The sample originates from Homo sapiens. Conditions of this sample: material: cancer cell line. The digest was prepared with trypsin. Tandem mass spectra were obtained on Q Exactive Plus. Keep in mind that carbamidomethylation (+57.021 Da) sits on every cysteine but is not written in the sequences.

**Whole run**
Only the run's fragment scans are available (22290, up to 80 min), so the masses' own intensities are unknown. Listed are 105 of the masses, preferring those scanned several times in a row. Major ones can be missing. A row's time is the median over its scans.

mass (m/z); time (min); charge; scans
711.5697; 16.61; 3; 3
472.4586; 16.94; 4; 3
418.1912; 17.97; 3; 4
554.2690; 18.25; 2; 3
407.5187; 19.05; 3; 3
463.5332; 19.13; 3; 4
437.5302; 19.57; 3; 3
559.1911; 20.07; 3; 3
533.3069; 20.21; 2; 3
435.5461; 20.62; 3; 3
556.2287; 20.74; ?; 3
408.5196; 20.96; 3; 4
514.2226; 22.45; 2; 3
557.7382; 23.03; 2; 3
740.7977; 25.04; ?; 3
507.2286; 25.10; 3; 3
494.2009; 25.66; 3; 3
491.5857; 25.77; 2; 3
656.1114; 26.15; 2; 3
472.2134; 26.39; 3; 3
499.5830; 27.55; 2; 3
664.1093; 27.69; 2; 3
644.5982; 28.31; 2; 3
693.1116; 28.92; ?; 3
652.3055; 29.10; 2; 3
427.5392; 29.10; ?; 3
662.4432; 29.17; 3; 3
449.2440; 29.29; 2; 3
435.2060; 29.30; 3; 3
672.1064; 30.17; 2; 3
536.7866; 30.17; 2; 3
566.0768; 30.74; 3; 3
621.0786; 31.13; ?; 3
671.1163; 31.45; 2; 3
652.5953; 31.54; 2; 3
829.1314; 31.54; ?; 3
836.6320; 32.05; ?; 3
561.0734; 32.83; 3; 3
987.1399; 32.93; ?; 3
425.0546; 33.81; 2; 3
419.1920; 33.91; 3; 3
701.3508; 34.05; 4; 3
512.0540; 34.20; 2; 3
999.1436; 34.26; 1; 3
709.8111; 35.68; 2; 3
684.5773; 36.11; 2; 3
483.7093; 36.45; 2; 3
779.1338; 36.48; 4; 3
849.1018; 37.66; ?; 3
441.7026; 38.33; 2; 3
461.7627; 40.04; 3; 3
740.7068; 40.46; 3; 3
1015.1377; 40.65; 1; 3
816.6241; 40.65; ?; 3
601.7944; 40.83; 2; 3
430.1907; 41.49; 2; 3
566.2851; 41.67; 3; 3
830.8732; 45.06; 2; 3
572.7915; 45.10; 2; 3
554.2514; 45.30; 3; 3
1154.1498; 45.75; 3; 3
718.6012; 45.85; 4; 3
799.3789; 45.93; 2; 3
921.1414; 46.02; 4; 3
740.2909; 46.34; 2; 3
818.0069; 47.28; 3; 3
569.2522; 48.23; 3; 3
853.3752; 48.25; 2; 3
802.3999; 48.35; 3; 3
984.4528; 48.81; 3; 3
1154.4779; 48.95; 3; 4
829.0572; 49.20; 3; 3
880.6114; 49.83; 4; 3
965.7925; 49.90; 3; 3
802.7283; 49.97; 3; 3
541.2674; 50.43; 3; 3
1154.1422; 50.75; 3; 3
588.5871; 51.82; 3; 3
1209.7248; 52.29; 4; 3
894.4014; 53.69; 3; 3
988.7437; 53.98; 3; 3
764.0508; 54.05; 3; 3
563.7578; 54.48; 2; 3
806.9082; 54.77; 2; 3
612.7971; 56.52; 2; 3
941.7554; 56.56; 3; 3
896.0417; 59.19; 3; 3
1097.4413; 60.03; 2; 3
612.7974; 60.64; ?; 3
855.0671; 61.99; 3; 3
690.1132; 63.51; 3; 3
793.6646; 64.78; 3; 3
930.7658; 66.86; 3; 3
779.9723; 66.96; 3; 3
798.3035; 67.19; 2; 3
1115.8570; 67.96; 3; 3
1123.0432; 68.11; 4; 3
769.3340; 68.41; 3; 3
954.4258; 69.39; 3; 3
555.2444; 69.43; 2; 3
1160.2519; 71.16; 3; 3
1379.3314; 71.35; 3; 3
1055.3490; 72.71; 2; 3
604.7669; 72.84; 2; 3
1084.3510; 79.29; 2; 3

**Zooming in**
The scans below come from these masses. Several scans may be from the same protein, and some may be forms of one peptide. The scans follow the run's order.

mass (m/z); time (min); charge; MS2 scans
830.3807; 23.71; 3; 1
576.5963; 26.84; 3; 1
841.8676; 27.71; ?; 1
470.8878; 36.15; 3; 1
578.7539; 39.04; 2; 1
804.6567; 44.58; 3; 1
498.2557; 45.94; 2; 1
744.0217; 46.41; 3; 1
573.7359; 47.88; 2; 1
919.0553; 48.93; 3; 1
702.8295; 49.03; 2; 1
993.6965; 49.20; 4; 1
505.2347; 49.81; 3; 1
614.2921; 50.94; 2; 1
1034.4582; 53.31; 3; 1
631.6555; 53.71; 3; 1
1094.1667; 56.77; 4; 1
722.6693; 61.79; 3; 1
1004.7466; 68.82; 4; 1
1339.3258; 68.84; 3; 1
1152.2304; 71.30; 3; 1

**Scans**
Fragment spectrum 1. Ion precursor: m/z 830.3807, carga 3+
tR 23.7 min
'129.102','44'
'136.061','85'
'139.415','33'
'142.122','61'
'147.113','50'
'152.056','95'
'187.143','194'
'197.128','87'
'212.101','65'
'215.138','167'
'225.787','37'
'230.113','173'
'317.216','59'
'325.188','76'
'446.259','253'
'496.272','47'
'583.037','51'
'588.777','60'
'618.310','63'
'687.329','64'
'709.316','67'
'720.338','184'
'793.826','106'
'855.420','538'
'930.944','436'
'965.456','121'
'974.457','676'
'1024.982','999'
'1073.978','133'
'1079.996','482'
Proposed peptide: LTQTSGQSTHTHKEPAS[+79.9663]GDEGIK
Probability correct: 90%
Source protein: Proliferation marker protein Ki-67 (MKI67, P46013)
Labelled peaks: y1-H2O = 129.102; y1 = 147.113; a2 = 187.143; b2-H2O = 197.128; TQ-H2O internal = 212.101; b2 = 215.138; TQ internal = 230.113; y3 = 317.216; b3-H2O = 325.188; y4 = 446.259; y6 = 618.310; y7-H3PO4 = 687.329; y9-H3PO4 = 855.420; y18-H3PO4++ = 930.944; y19-H3PO4++ = 974.457; y20-H3PO4++ = 1024.982; y20++ = 1073.978

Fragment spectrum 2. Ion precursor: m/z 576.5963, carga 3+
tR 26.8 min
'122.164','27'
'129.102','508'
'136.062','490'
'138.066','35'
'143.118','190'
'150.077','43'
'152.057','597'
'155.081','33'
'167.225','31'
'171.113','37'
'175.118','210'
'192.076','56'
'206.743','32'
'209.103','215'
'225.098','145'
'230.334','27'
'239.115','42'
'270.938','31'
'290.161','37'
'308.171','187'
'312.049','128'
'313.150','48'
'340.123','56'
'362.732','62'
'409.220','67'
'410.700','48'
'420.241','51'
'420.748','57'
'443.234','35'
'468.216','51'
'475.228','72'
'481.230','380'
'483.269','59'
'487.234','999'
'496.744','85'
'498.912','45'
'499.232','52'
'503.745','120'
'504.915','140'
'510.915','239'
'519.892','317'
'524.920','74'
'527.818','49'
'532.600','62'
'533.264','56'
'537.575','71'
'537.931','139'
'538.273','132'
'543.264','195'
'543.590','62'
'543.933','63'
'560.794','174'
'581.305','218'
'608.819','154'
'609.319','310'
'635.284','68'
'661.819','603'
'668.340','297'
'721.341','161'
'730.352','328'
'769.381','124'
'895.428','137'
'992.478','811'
Proposed peptide: VAHSDKPGS[+79.9663]TSTASFR
Probability correct: 95%
Source protein: Vesicle-associated membrane protein-associated protein A (VAPA, Q9P0L0)
Labelled peaks: a2 = 143.118; b2 = 171.113; y1 = 175.118; b3-H2O = 290.161; b3 = 308.171; HSD internal = 340.123; y3 = 409.220; y10-H3PO4++ = 496.744; y14+++ = 519.892; precursor-H3PO4+++ = 543.933; y11-H3PO4++ = 560.794; y5 = 581.305; y13-H3PO4++ = 661.819; y6 = 668.340; y14-H3PO4++ = 730.352; y7 = 769.381; y9-H3PO4 = 895.428; y10-H3PO4 = 992.478

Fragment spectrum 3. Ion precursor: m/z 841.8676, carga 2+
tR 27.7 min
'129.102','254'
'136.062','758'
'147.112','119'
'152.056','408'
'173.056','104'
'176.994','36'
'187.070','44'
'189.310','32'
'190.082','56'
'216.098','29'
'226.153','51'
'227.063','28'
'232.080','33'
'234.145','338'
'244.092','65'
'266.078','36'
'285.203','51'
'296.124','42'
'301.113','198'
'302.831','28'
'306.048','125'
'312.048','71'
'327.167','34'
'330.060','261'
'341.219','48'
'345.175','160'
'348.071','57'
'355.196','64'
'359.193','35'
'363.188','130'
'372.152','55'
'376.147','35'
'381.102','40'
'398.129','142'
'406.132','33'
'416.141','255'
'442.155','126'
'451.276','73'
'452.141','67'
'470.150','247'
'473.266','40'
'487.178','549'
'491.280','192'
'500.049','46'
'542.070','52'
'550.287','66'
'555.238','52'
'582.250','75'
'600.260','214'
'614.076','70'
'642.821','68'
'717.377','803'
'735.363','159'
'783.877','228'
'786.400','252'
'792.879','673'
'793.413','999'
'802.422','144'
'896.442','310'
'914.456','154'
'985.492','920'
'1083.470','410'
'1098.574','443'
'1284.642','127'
Proposed peptide: DGQDAIAQS[+79.9663]PEKESK
Probability correct: 99%
Source protein: SAFB-like transcription modulator (SLTM, Q9NWH9)
Labelled peaks: y1-H2O = 129.102; y1 = 147.112; b2 = 173.056; DA internal = 187.070; QD-CO internal = 216.098; y2 = 234.145; QD internal = 244.092; b3 = 301.113; y3-H2O = 345.175; PEK internal = 355.196; y3 = 363.188; GQDA internal = 372.152; b4-H2O = 398.129; b4 = 416.141; b5-NH3 = 470.150; y4-H2O = 473.266; b5 = 487.178; y4 = 491.280; b6-H2O = 582.250; b6 = 600.260; y12-H3PO4++ = 642.821; y6 = 717.377; y14-H3PO4++ = 735.363; y7-H3PO4 = 786.400; precursor-H3PO4++ = 792.879; y8-H3PO4 = 914.456; y9-H3PO4 = 985.492; y9 = 1083.470; y10-H3PO4 = 1098.574; y12-H3PO4 = 1284.642

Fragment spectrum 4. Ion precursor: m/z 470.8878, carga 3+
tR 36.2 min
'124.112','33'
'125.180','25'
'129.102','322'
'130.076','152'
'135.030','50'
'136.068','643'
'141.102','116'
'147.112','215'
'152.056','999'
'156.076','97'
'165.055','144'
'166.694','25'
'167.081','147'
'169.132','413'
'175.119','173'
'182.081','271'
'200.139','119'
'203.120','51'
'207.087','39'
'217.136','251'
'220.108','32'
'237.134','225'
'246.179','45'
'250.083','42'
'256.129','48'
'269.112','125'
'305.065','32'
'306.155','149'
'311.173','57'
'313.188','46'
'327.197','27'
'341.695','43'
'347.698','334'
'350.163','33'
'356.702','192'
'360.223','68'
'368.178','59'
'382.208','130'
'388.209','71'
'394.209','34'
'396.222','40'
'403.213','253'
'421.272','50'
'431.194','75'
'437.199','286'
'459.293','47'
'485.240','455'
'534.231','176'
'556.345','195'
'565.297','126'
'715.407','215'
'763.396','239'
Proposed peptide: IMVHS[+79.9663]PTKPASY
Probability correct: 99%
Source protein: Deubiquitinase MYSM1 (MYSM1, Q5VVJ2)
Labelled peaks: y1 = 182.081; a2 = 217.136; PAS internal = 256.129; y2 = 269.112; MVH internal = 368.178; y4 = 437.199; y9-H3PO4++ = 485.240; y9++ = 534.231; y5 = 565.297; y7 = 763.396

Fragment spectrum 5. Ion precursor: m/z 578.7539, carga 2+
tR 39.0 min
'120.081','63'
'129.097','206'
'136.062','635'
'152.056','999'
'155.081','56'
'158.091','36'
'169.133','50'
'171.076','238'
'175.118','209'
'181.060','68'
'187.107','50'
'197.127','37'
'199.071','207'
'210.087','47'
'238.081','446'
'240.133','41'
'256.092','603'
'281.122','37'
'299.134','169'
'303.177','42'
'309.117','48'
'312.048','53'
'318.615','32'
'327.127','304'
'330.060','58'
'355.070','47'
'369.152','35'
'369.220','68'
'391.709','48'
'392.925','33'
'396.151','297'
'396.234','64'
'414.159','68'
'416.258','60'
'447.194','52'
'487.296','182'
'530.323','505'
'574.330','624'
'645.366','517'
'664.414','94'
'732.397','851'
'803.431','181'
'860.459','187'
Proposed peptide: [+42.0106]-SS[+79.9663]GASASALQR
Probability correct: 60%
Close rivals: [+42.0106]-S[+79.9663]SGASASALQR [40%]
The site of the modification is ambiguous.
Source protein: Guanine nucleotide-binding protein G(I)/G(S)/G(O) subunit gamma-10 (GNG10, P50151)
Labelled peaks (best match): y1-NH3 = 158.091; y1 = 175.118; b2-H3PO4 = 199.071; b3-H3PO4 = 256.092; y2 = 303.177; b4-H3PO4 = 327.127; b5-H3PO4 = 414.159; y3 = 416.258; y4 = 487.296; y5 = 574.330; y6 = 645.366; y7 = 732.397; y8 = 803.431; y9 = 860.459

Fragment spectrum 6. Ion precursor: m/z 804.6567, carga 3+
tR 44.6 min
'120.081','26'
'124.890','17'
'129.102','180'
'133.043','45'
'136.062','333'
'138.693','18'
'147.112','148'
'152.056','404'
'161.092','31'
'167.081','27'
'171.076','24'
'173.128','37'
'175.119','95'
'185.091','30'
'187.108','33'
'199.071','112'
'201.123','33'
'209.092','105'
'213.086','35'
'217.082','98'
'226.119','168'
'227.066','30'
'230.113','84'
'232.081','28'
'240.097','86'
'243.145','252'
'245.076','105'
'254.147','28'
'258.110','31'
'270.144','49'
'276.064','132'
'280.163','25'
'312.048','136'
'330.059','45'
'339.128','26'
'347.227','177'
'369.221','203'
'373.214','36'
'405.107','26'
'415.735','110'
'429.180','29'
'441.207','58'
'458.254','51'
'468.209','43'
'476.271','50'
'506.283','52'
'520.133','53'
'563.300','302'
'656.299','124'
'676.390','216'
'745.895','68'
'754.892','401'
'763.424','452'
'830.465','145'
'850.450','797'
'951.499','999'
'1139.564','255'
Proposed peptide: NKS[+79.9663]ESQCDEDGMTSSLSESLK
Probability correct: 60%
Close rivals: NKSES[+79.9663]QCDEDGMTSSLSESLK [35%]
The site of the modification is ambiguous.
Source protein: Hamartin (TSC1, Q92574)
Labelled peaks (best match): y1-H2O = 129.102; imm C(cam) = 133.043; y1 = 147.112; SL-CO internal = 173.128; ES-H2O internal = 199.071; SL internal = 201.123; ES internal = 217.082; b2-NH3 = 226.119; DE-H2O internal = 227.066; b2 = 243.145; DE internal = 245.076; CD internal = 276.064; y3 = 347.227; y7-H2O++ = 373.214; CDE internal = 405.107; b4-H3PO4 = 441.207; y4-H2O = 458.254; y4 = 476.271; CDED internal = 520.133; y5 = 563.300; b6-H3PO4 = 656.299; y6 = 676.390; y7 = 763.424; y8 = 850.450; y9 = 951.499; y11 = 1139.564

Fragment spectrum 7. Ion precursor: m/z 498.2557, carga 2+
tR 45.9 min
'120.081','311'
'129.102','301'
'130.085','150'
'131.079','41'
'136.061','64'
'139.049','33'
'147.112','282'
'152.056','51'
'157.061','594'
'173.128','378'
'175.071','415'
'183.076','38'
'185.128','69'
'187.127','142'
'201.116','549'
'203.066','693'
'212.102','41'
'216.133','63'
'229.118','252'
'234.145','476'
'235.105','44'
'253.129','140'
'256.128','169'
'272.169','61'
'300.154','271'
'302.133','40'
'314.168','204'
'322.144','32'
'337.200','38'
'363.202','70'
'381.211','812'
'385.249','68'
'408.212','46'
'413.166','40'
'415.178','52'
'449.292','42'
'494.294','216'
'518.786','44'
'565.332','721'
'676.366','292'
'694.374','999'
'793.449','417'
Proposed peptide: SDVEAIFSK
Probability correct: 99%
Source protein: Heterogeneous nuclear ribonucleoproteins C1/C2 (HNRNPC, P07910) (or a close relative)
Labelled peaks: imm F = 120.081; y1-H2O = 129.102; y1-NH3 = 130.085; y1 = 147.112; a2 = 175.071; AI internal = 185.128; b2 = 203.066; y2-H2O = 216.133; VE internal = 229.118; y2 = 234.145; FS internal = 235.105; VEA internal = 300.154; b3 = 302.133; EAI internal = 314.168; y3-H2O = 363.202; y3 = 381.211; b4-H2O = 413.166; DVEA internal = 415.178; y4 = 494.294; y5 = 565.332; y6-H2O = 676.366; y6 = 694.374; y7 = 793.449

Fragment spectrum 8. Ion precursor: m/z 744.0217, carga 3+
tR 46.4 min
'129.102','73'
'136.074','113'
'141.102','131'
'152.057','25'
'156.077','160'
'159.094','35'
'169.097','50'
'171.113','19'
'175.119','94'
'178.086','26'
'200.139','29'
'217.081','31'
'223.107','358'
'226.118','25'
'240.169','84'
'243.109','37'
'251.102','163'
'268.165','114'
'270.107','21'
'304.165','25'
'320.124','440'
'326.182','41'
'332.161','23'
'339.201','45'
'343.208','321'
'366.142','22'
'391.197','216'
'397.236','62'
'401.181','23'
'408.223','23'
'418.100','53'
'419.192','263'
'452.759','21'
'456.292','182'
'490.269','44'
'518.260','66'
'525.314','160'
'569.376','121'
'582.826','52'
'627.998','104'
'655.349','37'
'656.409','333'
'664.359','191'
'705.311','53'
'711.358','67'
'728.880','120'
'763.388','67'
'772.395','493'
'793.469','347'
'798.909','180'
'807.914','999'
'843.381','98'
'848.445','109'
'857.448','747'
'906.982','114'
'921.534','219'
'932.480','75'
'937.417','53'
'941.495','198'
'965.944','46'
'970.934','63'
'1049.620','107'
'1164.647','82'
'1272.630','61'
Proposed peptide: SYS[+79.9663]VVASEYDKQHSILPAR
Probability correct: 99%
Source protein: E3 ubiquitin-protein ligase MYCBP2 (MYCBP2, O75592)
Labelled peaks: imm Y = 136.074; PA-CO internal = 141.102; PA internal = 169.097; VA internal = 171.113; y1 = 175.119; SE internal = 217.081; a2 = 223.107; b2 = 251.102; b3-H3PO4 = 320.124; y3-NH3 = 326.182; y3 = 343.208; S[+79.9663]VV internal = 366.142; y7++ = 397.236; b3 = 418.100; b4-H3PO4 = 419.192; y4 = 456.292; b5-H3PO4 = 518.260; y9++ = 525.314; y5 = 569.376; y10++ = 582.826; y11-H2O++ = 655.349; y6 = 656.409; y11++ = 664.359; precursor-H3PO4+++ = 711.358; y12++ = 728.880; y13-H2O++ = 763.388; y13++ = 772.395; y7 = 793.469; y14-H2O++ = 798.909; y14++ = 807.914; y15-H2O++ = 848.445; y15++ = 857.448; y16++ = 906.982; y17-H3PO4++ = 941.495; y9 = 1049.620; y10 = 1164.647

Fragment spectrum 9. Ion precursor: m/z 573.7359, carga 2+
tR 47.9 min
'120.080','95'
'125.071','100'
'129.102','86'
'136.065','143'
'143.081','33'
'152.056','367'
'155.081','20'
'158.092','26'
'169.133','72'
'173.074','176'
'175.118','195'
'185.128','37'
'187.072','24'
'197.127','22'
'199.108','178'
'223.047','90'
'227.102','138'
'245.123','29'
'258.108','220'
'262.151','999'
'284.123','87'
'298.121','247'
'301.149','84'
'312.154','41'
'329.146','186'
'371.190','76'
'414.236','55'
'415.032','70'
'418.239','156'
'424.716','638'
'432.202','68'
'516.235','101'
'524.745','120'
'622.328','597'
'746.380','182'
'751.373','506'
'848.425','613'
Proposed peptide: S[+79.9663]MPEGFGVSR
Probability correct: 99%
Source protein: Signal-induced proliferation-associated 1-like protein 1 (SIPA1L1, O43166)
Labelled peaks: imm F = 120.080; y1-NH3 = 158.092; y1 = 175.118; EG internal = 187.072; PE-CO internal = 199.108; PE internal = 227.102; y2-NH3 = 245.123; y2 = 262.151; PEG internal = 284.123; b3-H3PO4 = 298.121; y4 = 418.239; y8++ = 424.716; precursor-H3PO4++ = 524.745; y6 = 622.328; y7 = 751.373; y8 = 848.425

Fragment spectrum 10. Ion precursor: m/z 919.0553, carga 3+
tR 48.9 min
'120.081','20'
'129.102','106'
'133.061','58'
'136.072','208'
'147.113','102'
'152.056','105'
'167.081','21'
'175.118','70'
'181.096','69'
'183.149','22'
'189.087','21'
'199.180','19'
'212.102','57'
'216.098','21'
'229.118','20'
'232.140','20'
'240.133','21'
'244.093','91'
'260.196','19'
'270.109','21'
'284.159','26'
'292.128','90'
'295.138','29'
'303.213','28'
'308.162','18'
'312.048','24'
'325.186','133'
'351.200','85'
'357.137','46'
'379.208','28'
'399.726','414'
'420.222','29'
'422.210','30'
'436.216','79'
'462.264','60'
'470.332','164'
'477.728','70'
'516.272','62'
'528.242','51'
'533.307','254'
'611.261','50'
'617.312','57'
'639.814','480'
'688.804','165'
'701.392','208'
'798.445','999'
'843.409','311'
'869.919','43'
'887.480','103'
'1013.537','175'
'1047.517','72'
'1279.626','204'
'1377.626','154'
Proposed peptide: DQPDGSSLS[+79.9663]PAQS[+79.9663]PSQSQPPAASSLR
Probability correct: 35%
Close rivals: DQPDGSS[+79.9663]LSPAQS[+79.9663]PSQSQPPAASSLR [10%]; DQPDGSSLS[+79.9663]PAQSPS[+79.9663]QSQPPAASSLR [10%]; DQPDGS[+79.9663]SLSPAQS[+79.9663]PSQSQPPAASSLR [10%]; another sequence or form [35%]
The site of the modification is ambiguous.
Source protein: Myosin phosphatase Rho-interacting protein (MPRIP, Q6WCQ1), if the peptide is right
Labelled peaks (best match): y1 = 175.118; a2 = 216.098; PAA internal = 240.133; b2 = 244.093; PDG internal = 270.109; y7++ = 351.200; PDGS internal = 357.137; y8++ = 399.726; y4 = 462.264; y5-NH3 = 516.272; PSQSQ internal = 528.242; y5 = 533.307; y7 = 701.392; y8 = 798.445; y10 = 1013.537

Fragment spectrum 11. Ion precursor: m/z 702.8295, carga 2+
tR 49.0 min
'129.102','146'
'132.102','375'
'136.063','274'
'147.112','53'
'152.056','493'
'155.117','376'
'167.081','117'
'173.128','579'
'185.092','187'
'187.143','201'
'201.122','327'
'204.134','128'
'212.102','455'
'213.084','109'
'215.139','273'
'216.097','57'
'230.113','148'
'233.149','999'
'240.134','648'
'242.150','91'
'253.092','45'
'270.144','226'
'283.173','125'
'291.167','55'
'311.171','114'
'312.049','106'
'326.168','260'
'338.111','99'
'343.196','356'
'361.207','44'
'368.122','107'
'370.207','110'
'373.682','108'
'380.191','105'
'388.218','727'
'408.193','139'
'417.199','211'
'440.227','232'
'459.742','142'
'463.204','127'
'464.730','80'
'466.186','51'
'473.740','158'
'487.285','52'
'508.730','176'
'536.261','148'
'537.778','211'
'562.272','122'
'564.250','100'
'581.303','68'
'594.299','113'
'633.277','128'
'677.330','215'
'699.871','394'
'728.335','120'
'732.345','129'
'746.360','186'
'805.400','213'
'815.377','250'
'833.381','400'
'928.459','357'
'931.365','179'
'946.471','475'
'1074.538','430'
Proposed peptide: SLS[+79.9663]PNHNTLQTL
Probability correct: 95%
Source protein: E3 ubiquitin-protein ligase MYCBP2 (MYCBP2, O75592)
Labelled peaks: y1 = 132.102; a2 = 173.128; b2 = 201.122; y2-H2O = 215.139; y2 = 233.149; b3-H3PO4 = 270.144; y3-H2O = 343.196; y3 = 361.207; b3 = 368.122; b8-H3PO4++ = 417.199; PNHN internal = 463.204; b8++ = 466.186; b9-H3PO4++ = 473.740; PNHNT internal = 564.250; PNHNTL internal = 677.330; b7-H3PO4 = 732.345; b8-H3PO4 = 833.381; b8 = 931.365; b9-H3PO4 = 946.471; b10-H3PO4 = 1074.538

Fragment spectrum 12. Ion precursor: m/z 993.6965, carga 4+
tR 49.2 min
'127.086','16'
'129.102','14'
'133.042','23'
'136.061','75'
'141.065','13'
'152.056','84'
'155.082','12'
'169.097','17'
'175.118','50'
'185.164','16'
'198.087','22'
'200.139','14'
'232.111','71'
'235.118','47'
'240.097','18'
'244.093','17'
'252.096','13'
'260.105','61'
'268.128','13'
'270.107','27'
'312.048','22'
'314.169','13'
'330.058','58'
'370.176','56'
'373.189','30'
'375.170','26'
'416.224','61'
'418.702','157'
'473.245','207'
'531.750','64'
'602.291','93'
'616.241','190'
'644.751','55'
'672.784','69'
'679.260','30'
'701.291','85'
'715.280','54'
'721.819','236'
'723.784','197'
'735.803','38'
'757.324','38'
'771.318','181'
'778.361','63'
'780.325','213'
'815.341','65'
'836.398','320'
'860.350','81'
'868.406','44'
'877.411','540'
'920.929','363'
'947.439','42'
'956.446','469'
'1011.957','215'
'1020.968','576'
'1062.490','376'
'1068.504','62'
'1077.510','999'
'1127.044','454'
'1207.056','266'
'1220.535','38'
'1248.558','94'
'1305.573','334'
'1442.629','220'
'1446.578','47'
Proposed peptide: ASGPPGNEHLY[+79.9663]ENLCVLEASPTLHGGEPEPHEGPGSR
Probability correct: 65%
Close rivals: AS[+79.9663]GPPGNEHLYENLCVLEASPTLHGGEPEPHEGPGSR [35%]
The site of the modification is ambiguous.
Source protein: Docking protein 3 (DOK3, Q7L591)
Labelled peaks (best match): GP-CO internal = 127.086; imm C(cam) = 133.042; b2-H2O = 141.065; GP internal = 155.082; y1 = 175.118; b3-H2O = 198.087; CV-CO internal = 232.111; PH internal = 235.118; NE internal = 244.093; CV internal = 260.105; LEA internal = 314.169; y7++ = 370.176; LCV internal = 373.189; y4 = 416.224; y8++ = 418.702; y5 = 473.245; y10++ = 531.750; y6 = 602.291; y14++ = 721.819; b13++ = 723.784; b14-H2O++ = 771.318; y15++ = 778.361; b14++ = 780.325; y8 = 836.398; y17-H2O++ = 868.406; y17++ = 877.411; y18++ = 920.929; y19++ = 956.446; y20-H2O++ = 1011.957; y20++ = 1020.968; y10 = 1062.490; y21-H2O++ = 1068.504; y21++ = 1077.510; y22++ = 1127.044; y23++ = 1207.056; y33+++ = 1220.535; y12 = 1248.558; y13 = 1305.573; y14 = 1442.629

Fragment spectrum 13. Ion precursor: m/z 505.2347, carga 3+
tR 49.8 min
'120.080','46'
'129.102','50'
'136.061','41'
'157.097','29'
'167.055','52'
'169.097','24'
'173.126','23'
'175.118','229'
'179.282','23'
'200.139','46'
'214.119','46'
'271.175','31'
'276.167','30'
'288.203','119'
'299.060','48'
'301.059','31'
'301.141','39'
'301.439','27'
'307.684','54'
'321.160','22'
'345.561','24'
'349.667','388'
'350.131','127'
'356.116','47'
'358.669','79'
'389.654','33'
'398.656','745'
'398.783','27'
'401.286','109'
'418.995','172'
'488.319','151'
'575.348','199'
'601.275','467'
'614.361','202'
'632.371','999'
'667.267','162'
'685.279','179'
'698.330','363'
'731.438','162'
Proposed peptide: VNS[+79.9663]GDTEVGSSLLR
Probability correct: 70%
Close rivals: VNSGDT[+79.9663]EVGSSLLR [30%]
The site of the modification is ambiguous.
Source protein: E3 ubiquitin-protein ligase MYCBP2 (MYCBP2, O75592)
Labelled peaks (best match): VG-CO internal = 129.102; VG internal = 157.097; y1 = 175.118; b2 = 214.119; y2-NH3 = 271.175; y2 = 288.203; y6-H2O++ = 307.684; y3 = 401.286; y4 = 488.319; y5 = 575.348; y6-H2O = 614.361; y6 = 632.371; b7-H3PO4 = 685.279; y7 = 731.438

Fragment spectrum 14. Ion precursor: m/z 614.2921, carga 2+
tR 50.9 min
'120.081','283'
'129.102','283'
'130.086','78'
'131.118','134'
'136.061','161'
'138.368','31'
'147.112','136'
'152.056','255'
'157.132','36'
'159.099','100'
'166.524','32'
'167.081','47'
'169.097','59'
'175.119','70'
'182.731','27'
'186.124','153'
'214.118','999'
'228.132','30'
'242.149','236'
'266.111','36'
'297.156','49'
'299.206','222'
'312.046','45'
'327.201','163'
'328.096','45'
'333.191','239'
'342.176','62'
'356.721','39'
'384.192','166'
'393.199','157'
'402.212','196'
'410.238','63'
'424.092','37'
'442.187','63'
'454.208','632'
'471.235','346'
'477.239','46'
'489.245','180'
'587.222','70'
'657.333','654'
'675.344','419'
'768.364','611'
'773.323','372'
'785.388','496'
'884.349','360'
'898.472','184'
Proposed peptide: GGVIQSVSS[+79.9663]WK
Probability correct: 85%
Close rivals: GGVIQSVS[+79.9663]SWK [15%]
The site of the modification is ambiguous.
Source protein: Protein ARK2N (ARK2N, Q96B23)
Labelled peaks (best match): y1-H2O = 129.102; y1-NH3 = 130.086; y1 = 147.112; a3 = 186.124; b3 = 214.118; a4 = 299.206; b4 = 327.201; y2 = 333.191; y3-H3PO4 = 402.212; y7-H2O++ = 442.187; y4-H3PO4 = 489.245; y4 = 587.222; y6-H3PO4 = 675.344; y6 = 773.323; y7-NH3 = 884.349

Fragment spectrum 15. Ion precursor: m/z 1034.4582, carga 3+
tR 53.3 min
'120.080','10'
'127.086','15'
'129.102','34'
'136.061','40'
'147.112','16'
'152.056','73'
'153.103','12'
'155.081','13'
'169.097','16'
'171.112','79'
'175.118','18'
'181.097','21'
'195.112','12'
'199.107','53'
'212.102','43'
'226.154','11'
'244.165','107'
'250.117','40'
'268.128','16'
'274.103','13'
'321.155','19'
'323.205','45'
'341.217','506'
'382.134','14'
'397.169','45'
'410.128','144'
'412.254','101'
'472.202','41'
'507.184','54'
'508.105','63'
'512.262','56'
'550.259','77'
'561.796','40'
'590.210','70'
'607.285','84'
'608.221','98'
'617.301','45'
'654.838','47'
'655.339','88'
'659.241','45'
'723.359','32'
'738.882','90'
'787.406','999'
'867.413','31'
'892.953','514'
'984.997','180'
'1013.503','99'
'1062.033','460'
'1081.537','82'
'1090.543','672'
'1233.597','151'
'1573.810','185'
Proposed peptide: [-17.0265]-QNS[+79.9663]DPTSEGPGPSPNPPAWVRPDNEAPPK
Probability correct: 98%
Source protein: Misshapen-like kinase 1 (MINK1, Q8N4C8)
Labelled peaks: GP-CO internal = 127.086; y1-H2O = 129.102; y1 = 147.112; GP internal = 155.081; PA internal = 169.097; y3++ = 171.112; PT-H2O internal = 181.097; PP internal = 195.112; PT internal = 199.107; PN internal = 212.102; y2-H2O = 226.154; y2 = 244.165; SEG internal = 274.103; y3-H2O = 323.205; y3 = 341.217; b4-H3PO4 = 410.128; y4 = 412.254; PTSEG internal = 472.202; b5-H3PO4 = 507.184; b4 = 508.105; y9++ = 512.262; PGPSPN internal = 550.259; y10++ = 561.796; y11++ = 654.838; y6 = 655.339; y13++ = 738.882; y14++ = 787.406; y8 = 867.413; y16++ = 892.953; y18++ = 984.997; y19++ = 1013.503; y20++ = 1062.033; y21-H2O++ = 1081.537; y21++ = 1090.543; y14 = 1573.810

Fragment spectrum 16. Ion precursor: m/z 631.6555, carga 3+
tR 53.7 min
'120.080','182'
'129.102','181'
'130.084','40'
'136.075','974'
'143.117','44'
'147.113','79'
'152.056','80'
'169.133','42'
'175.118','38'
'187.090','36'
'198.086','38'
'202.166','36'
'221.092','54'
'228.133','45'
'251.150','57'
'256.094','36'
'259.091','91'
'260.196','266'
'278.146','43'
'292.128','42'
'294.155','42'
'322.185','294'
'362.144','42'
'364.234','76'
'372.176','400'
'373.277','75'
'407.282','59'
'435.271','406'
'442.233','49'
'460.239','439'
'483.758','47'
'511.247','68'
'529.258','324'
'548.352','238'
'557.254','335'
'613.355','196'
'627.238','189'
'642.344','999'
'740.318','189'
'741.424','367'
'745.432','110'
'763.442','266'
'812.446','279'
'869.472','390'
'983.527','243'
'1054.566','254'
Proposed peptide: AIHLITNYGAVLS[+79.9663]PSEK
Probability correct: 99%
Source protein: Interleukin-1 receptor-associated kinase 3 (IRAK3, Q9Y616)
Labelled peaks: y1-H2O = 129.102; y1-NH3 = 130.084; imm Y = 136.075; y1 = 147.113; YG internal = 221.092; GAV internal = 228.133; IH internal = 251.150; YGA internal = 292.128; b3 = 322.185; IHL internal = 364.234; b4 = 435.271; y4-H2O = 442.233; y4 = 460.239; b9-NH3++ = 483.758; y5-H3PO4 = 529.258; b5 = 548.352; y5 = 627.238; y6-H3PO4 = 642.344; y6 = 740.318; b7-H2O = 745.432; b7 = 763.442; y8-H3PO4 = 812.446; y9-H3PO4 = 869.472; b9 = 983.527; b10 = 1054.566

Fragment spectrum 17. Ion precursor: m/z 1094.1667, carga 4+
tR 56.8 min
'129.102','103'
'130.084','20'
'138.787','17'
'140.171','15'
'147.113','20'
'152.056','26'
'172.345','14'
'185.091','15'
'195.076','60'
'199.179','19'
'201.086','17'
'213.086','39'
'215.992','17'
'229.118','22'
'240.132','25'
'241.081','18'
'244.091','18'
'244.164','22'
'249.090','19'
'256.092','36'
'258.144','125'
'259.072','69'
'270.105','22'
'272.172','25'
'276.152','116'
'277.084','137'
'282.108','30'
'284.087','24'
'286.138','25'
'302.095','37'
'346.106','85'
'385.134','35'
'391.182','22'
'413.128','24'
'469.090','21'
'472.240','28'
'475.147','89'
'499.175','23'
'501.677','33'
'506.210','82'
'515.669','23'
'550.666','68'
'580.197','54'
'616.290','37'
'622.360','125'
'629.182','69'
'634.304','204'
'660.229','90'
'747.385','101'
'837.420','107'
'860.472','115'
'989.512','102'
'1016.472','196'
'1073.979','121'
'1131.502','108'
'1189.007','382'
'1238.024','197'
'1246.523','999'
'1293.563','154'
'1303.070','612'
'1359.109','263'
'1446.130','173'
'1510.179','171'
Proposed peptide: M[+15.9949]ES[+79.9663]EGGADDS[+79.9663]AEEGDLLDDDDNEDRGDDQLELIKDDEK
Probability correct: 99%
Source protein: Heterogeneous nuclear ribonucleoproteins C1/C2 (HNRNPC, P07910)
Labelled peaks: y1-H2O = 129.102; y1 = 147.113; AE internal = 201.086; b2-CH4SO = 213.086; DL internal = 229.118; NE internal = 244.091; a2 = 249.090; y2-H2O = 258.144; b2-H2O = 259.072; y2 = 276.152; b2 = 277.084; GDL internal = 286.138; ADD internal = 302.095; b3-H3PO4 = 346.106; y3 = 391.182; IKDD internal = 472.240; b4-H3PO4 = 475.147; y4 = 506.210; y5-H2O = 616.290; y5 = 634.304; b7-H3PO4 = 660.229; y6 = 747.385; y14++ = 837.420; y7 = 860.472; y8 = 989.512; y17++ = 1016.472; y18++ = 1073.979; y19++ = 1131.502; y20++ = 1189.007; y21-NH3++ = 1238.024; y21++ = 1246.523; y22++ = 1303.070

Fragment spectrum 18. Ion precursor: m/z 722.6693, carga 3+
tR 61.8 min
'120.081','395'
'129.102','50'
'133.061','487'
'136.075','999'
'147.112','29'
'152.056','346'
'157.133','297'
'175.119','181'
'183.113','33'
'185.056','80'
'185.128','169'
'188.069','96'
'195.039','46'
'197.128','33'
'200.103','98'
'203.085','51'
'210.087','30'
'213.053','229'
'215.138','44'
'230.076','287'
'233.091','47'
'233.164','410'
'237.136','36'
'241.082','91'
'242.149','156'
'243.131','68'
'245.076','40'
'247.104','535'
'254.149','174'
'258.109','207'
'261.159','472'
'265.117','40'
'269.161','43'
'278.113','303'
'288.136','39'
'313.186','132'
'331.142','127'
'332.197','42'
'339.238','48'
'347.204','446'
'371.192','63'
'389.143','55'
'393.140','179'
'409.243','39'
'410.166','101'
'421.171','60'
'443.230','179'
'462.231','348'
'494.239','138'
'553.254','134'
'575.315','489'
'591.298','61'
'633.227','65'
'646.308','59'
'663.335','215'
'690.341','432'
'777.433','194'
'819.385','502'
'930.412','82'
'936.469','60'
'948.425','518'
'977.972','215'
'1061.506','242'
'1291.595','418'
Proposed peptide: LAS[+79.9663]LSSHVTELEEDLDTAR
Probability correct: 55%
Close rivals: LASLS[+79.9663]SHVTELEEDLDTAR [30%]; LASLSS[+79.9663]HVTELEEDLDTAR [15%]
The site of the modification is ambiguous.
Source protein: Liprin-alpha-1 (PPFIA1, Q13136)
Labelled peaks (best match): a2 = 157.133; y1 = 175.119; b2 = 185.128; b3-H3PO4 = 254.149; y3 = 347.204; y4 = 462.231; b10++ = 553.254; y5 = 575.315; y11++ = 646.308; y6 = 690.341; b8-H3PO4 = 777.433; y7 = 819.385; y8-H2O = 930.412; y8 = 948.425; y18-H3PO4++ = 977.972; y9 = 1061.506; y11 = 1291.595

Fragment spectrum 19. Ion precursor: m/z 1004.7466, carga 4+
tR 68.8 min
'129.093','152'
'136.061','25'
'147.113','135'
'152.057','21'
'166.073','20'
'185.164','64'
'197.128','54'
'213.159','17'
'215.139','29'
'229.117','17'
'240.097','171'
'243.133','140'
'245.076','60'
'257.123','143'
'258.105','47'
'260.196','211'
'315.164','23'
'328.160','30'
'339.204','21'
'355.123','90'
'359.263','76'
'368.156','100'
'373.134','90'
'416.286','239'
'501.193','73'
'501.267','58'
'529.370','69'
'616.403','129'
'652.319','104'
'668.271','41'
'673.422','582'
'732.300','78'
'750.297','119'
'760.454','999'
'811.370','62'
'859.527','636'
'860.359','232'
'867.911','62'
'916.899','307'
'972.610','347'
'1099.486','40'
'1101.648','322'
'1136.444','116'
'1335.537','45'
Proposed peptide: ANS[+79.9663]HFIEEQQAQQQLIVEQQDEQLELVSGSIGVLK
Probability correct: 99%
Source protein: Syntaxin-6 (STX6, O43752)
Labelled peaks: y1 = 147.113; IV-CO internal = 185.164; IV internal = 213.159; IE-CO internal = 215.139; VE internal = 229.117; IE internal = 243.133; DE internal = 245.076; QQ internal = 257.123; y2 = 260.196; GSIG internal = 315.164; QQA internal = 328.160; QDE-H2O internal = 355.123; y3 = 359.263; QDE internal = 373.134; y4 = 416.286; EQQD internal = 501.193; y5 = 529.370; y6 = 616.403; b6-H3PO4 = 652.319; b11++ = 668.271; y7 = 673.422; b12++ = 732.300; b6 = 750.297; y8 = 760.454; b14-H3PO4++ = 811.370; y9 = 859.527; b14++ = 860.359; b15-H3PO4++ = 867.911; b15++ = 916.899; y10 = 972.610; y11 = 1101.648; b9 = 1136.444; b11 = 1335.537

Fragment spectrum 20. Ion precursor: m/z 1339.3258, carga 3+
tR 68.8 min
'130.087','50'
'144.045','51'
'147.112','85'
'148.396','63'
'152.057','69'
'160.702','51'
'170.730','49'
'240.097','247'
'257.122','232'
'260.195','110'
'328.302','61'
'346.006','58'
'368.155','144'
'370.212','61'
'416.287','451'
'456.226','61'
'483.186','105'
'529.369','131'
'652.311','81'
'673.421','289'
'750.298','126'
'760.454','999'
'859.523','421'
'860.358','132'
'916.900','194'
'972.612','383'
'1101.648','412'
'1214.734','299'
Same neutral mass as scan 19, at another charge and at about the same time. The peaks in common include that scan's y2, y4, y5, y7, y8, y9, y10 and y11.
Proposed peptide: ANS[+79.9663]HFIEEQQAQQQLIVEQQDEQLELVSGSIGVLK
Probability correct: 90%
Source protein: Syntaxin-6 (STX6, O43752)
Labelled peaks: y1-NH3 = 130.087; y1 = 147.112; QQ internal = 257.122; y2 = 260.195; y4 = 416.287; y5 = 529.369; y7 = 673.421; b6 = 750.298; y8 = 760.454; y9 = 859.523; b14++ = 860.358; b15++ = 916.900; y10 = 972.612; y11 = 1101.648; y12 = 1214.734

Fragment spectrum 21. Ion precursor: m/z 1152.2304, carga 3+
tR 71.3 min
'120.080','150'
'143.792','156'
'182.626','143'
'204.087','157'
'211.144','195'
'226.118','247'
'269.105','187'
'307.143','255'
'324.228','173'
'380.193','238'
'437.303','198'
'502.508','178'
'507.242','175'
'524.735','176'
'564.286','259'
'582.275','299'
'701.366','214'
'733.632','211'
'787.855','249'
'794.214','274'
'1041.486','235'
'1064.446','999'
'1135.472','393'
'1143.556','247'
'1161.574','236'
Proposed peptide: MHLAEPGPQSLPLLLGPEPNDLASGLY[+79.9663]ASVCK
Probability correct: 80%
Close rivals: another sequence or form [20%]
Source protein: Docking protein 3 (DOK3, Q7L591), if the peptide is right
Labelled peaks: LP internal = 211.144; PQ internal = 226.118; b2 = 269.105; y2 = 307.143; LPL internal = 324.228; PGPQ internal = 380.193; y5 = 564.286; b5 = 582.275; y14++ = 787.855; y9 = 1064.446; y10 = 1135.472; b11-H2O = 1143.556; b11 = 1161.574

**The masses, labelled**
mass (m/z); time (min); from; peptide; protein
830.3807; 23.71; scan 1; LTQTSGQSTHTHKEPAS[+79.9663]GDEGIK; MKI67
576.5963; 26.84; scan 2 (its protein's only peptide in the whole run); VAHSDKPGS[+79.9663]TSTASFR; VAPA (rests on one peptide)
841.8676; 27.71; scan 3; DGQDAIAQS[+79.9663]PEKESK; SLTM
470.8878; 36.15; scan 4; IMVHS[+79.9663]PTKPASY; MYSM1
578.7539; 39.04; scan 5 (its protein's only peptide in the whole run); [+42.0106]-SS[+79.9663]GASASALQR (site uncertain); GNG10 (rests on one peptide)
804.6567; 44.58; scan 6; NKS[+79.9663]ESQCDEDGMTSSLSESLK (site uncertain); TSC1
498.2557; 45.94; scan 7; SDVEAIFSK; HNRNPC (or a close relative)
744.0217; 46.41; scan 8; SYS[+79.9663]VVASEYDKQHSILPAR; MYCBP2
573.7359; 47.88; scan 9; S[+79.9663]MPEGFGVSR; SIPA1L1
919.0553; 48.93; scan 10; DQPDGSSLS[+79.9663]PAQS[+79.9663]PSQSQPPAASSLR (only a guess); MPRIP, if the peptide is right
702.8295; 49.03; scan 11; SLS[+79.9663]PNHNTLQTL; MYCBP2
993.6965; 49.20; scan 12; ASGPPGNEHLY[+79.9663]ENLCVLEASPTLHGGEPEPHEGPGSR (site uncertain); DOK3
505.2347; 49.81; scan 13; VNS[+79.9663]GDTEVGSSLLR (site uncertain); MYCBP2
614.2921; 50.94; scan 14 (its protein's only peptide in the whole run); GGVIQSVSS[+79.9663]WK (site uncertain); ARK2N (rests on one peptide)
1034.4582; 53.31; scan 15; [-17.0265]-QNS[+79.9663]DPTSEGPGPSPNPPAWVRPDNEAPPK; MINK1
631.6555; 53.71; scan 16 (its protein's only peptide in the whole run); AIHLITNYGAVLS[+79.9663]PSEK; IRAK3 (rests on one peptide)
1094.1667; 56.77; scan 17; M[+15.9949]ES[+79.9663]EGGADDS[+79.9663]AEEGDLLDDDDNEDRGDDQLELIKDDEK; HNRNPC
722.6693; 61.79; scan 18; LAS[+79.9663]LSSHVTELEEDLDTAR (site uncertain); PPFIA1
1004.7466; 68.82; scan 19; ANS[+79.9663]HFIEEQQAQQQLIVEQQDEQLELVSGSIGVLK; STX6
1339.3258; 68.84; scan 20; ANS[+79.9663]HFIEEQQAQQQLIVEQQDEQLELVSGSIGVLK; STX6
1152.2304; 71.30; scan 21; MHLAEPGPQSLPLLLGPEPNDLASGLY[+79.9663]ASVCK (uncertain); DOK3, if the peptide is right

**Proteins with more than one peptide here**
- Scans 7 and 17: 2 peptides of Heterogeneous nuclear ribonucleoproteins C1/C2 (HNRNPC, P07910). These scans cover residues 31-39 and 251-288 of its 306 residues. 1 of the peptides could also come from a close relative.
- Scans 8, 11 and 13: 3 peptides of E3 ubiquitin-protein ligase MYCBP2 (MYCBP2, O75592). These scans cover residues 2787-2798, 3476-3494 and 3503-3516 of its 4678 residues.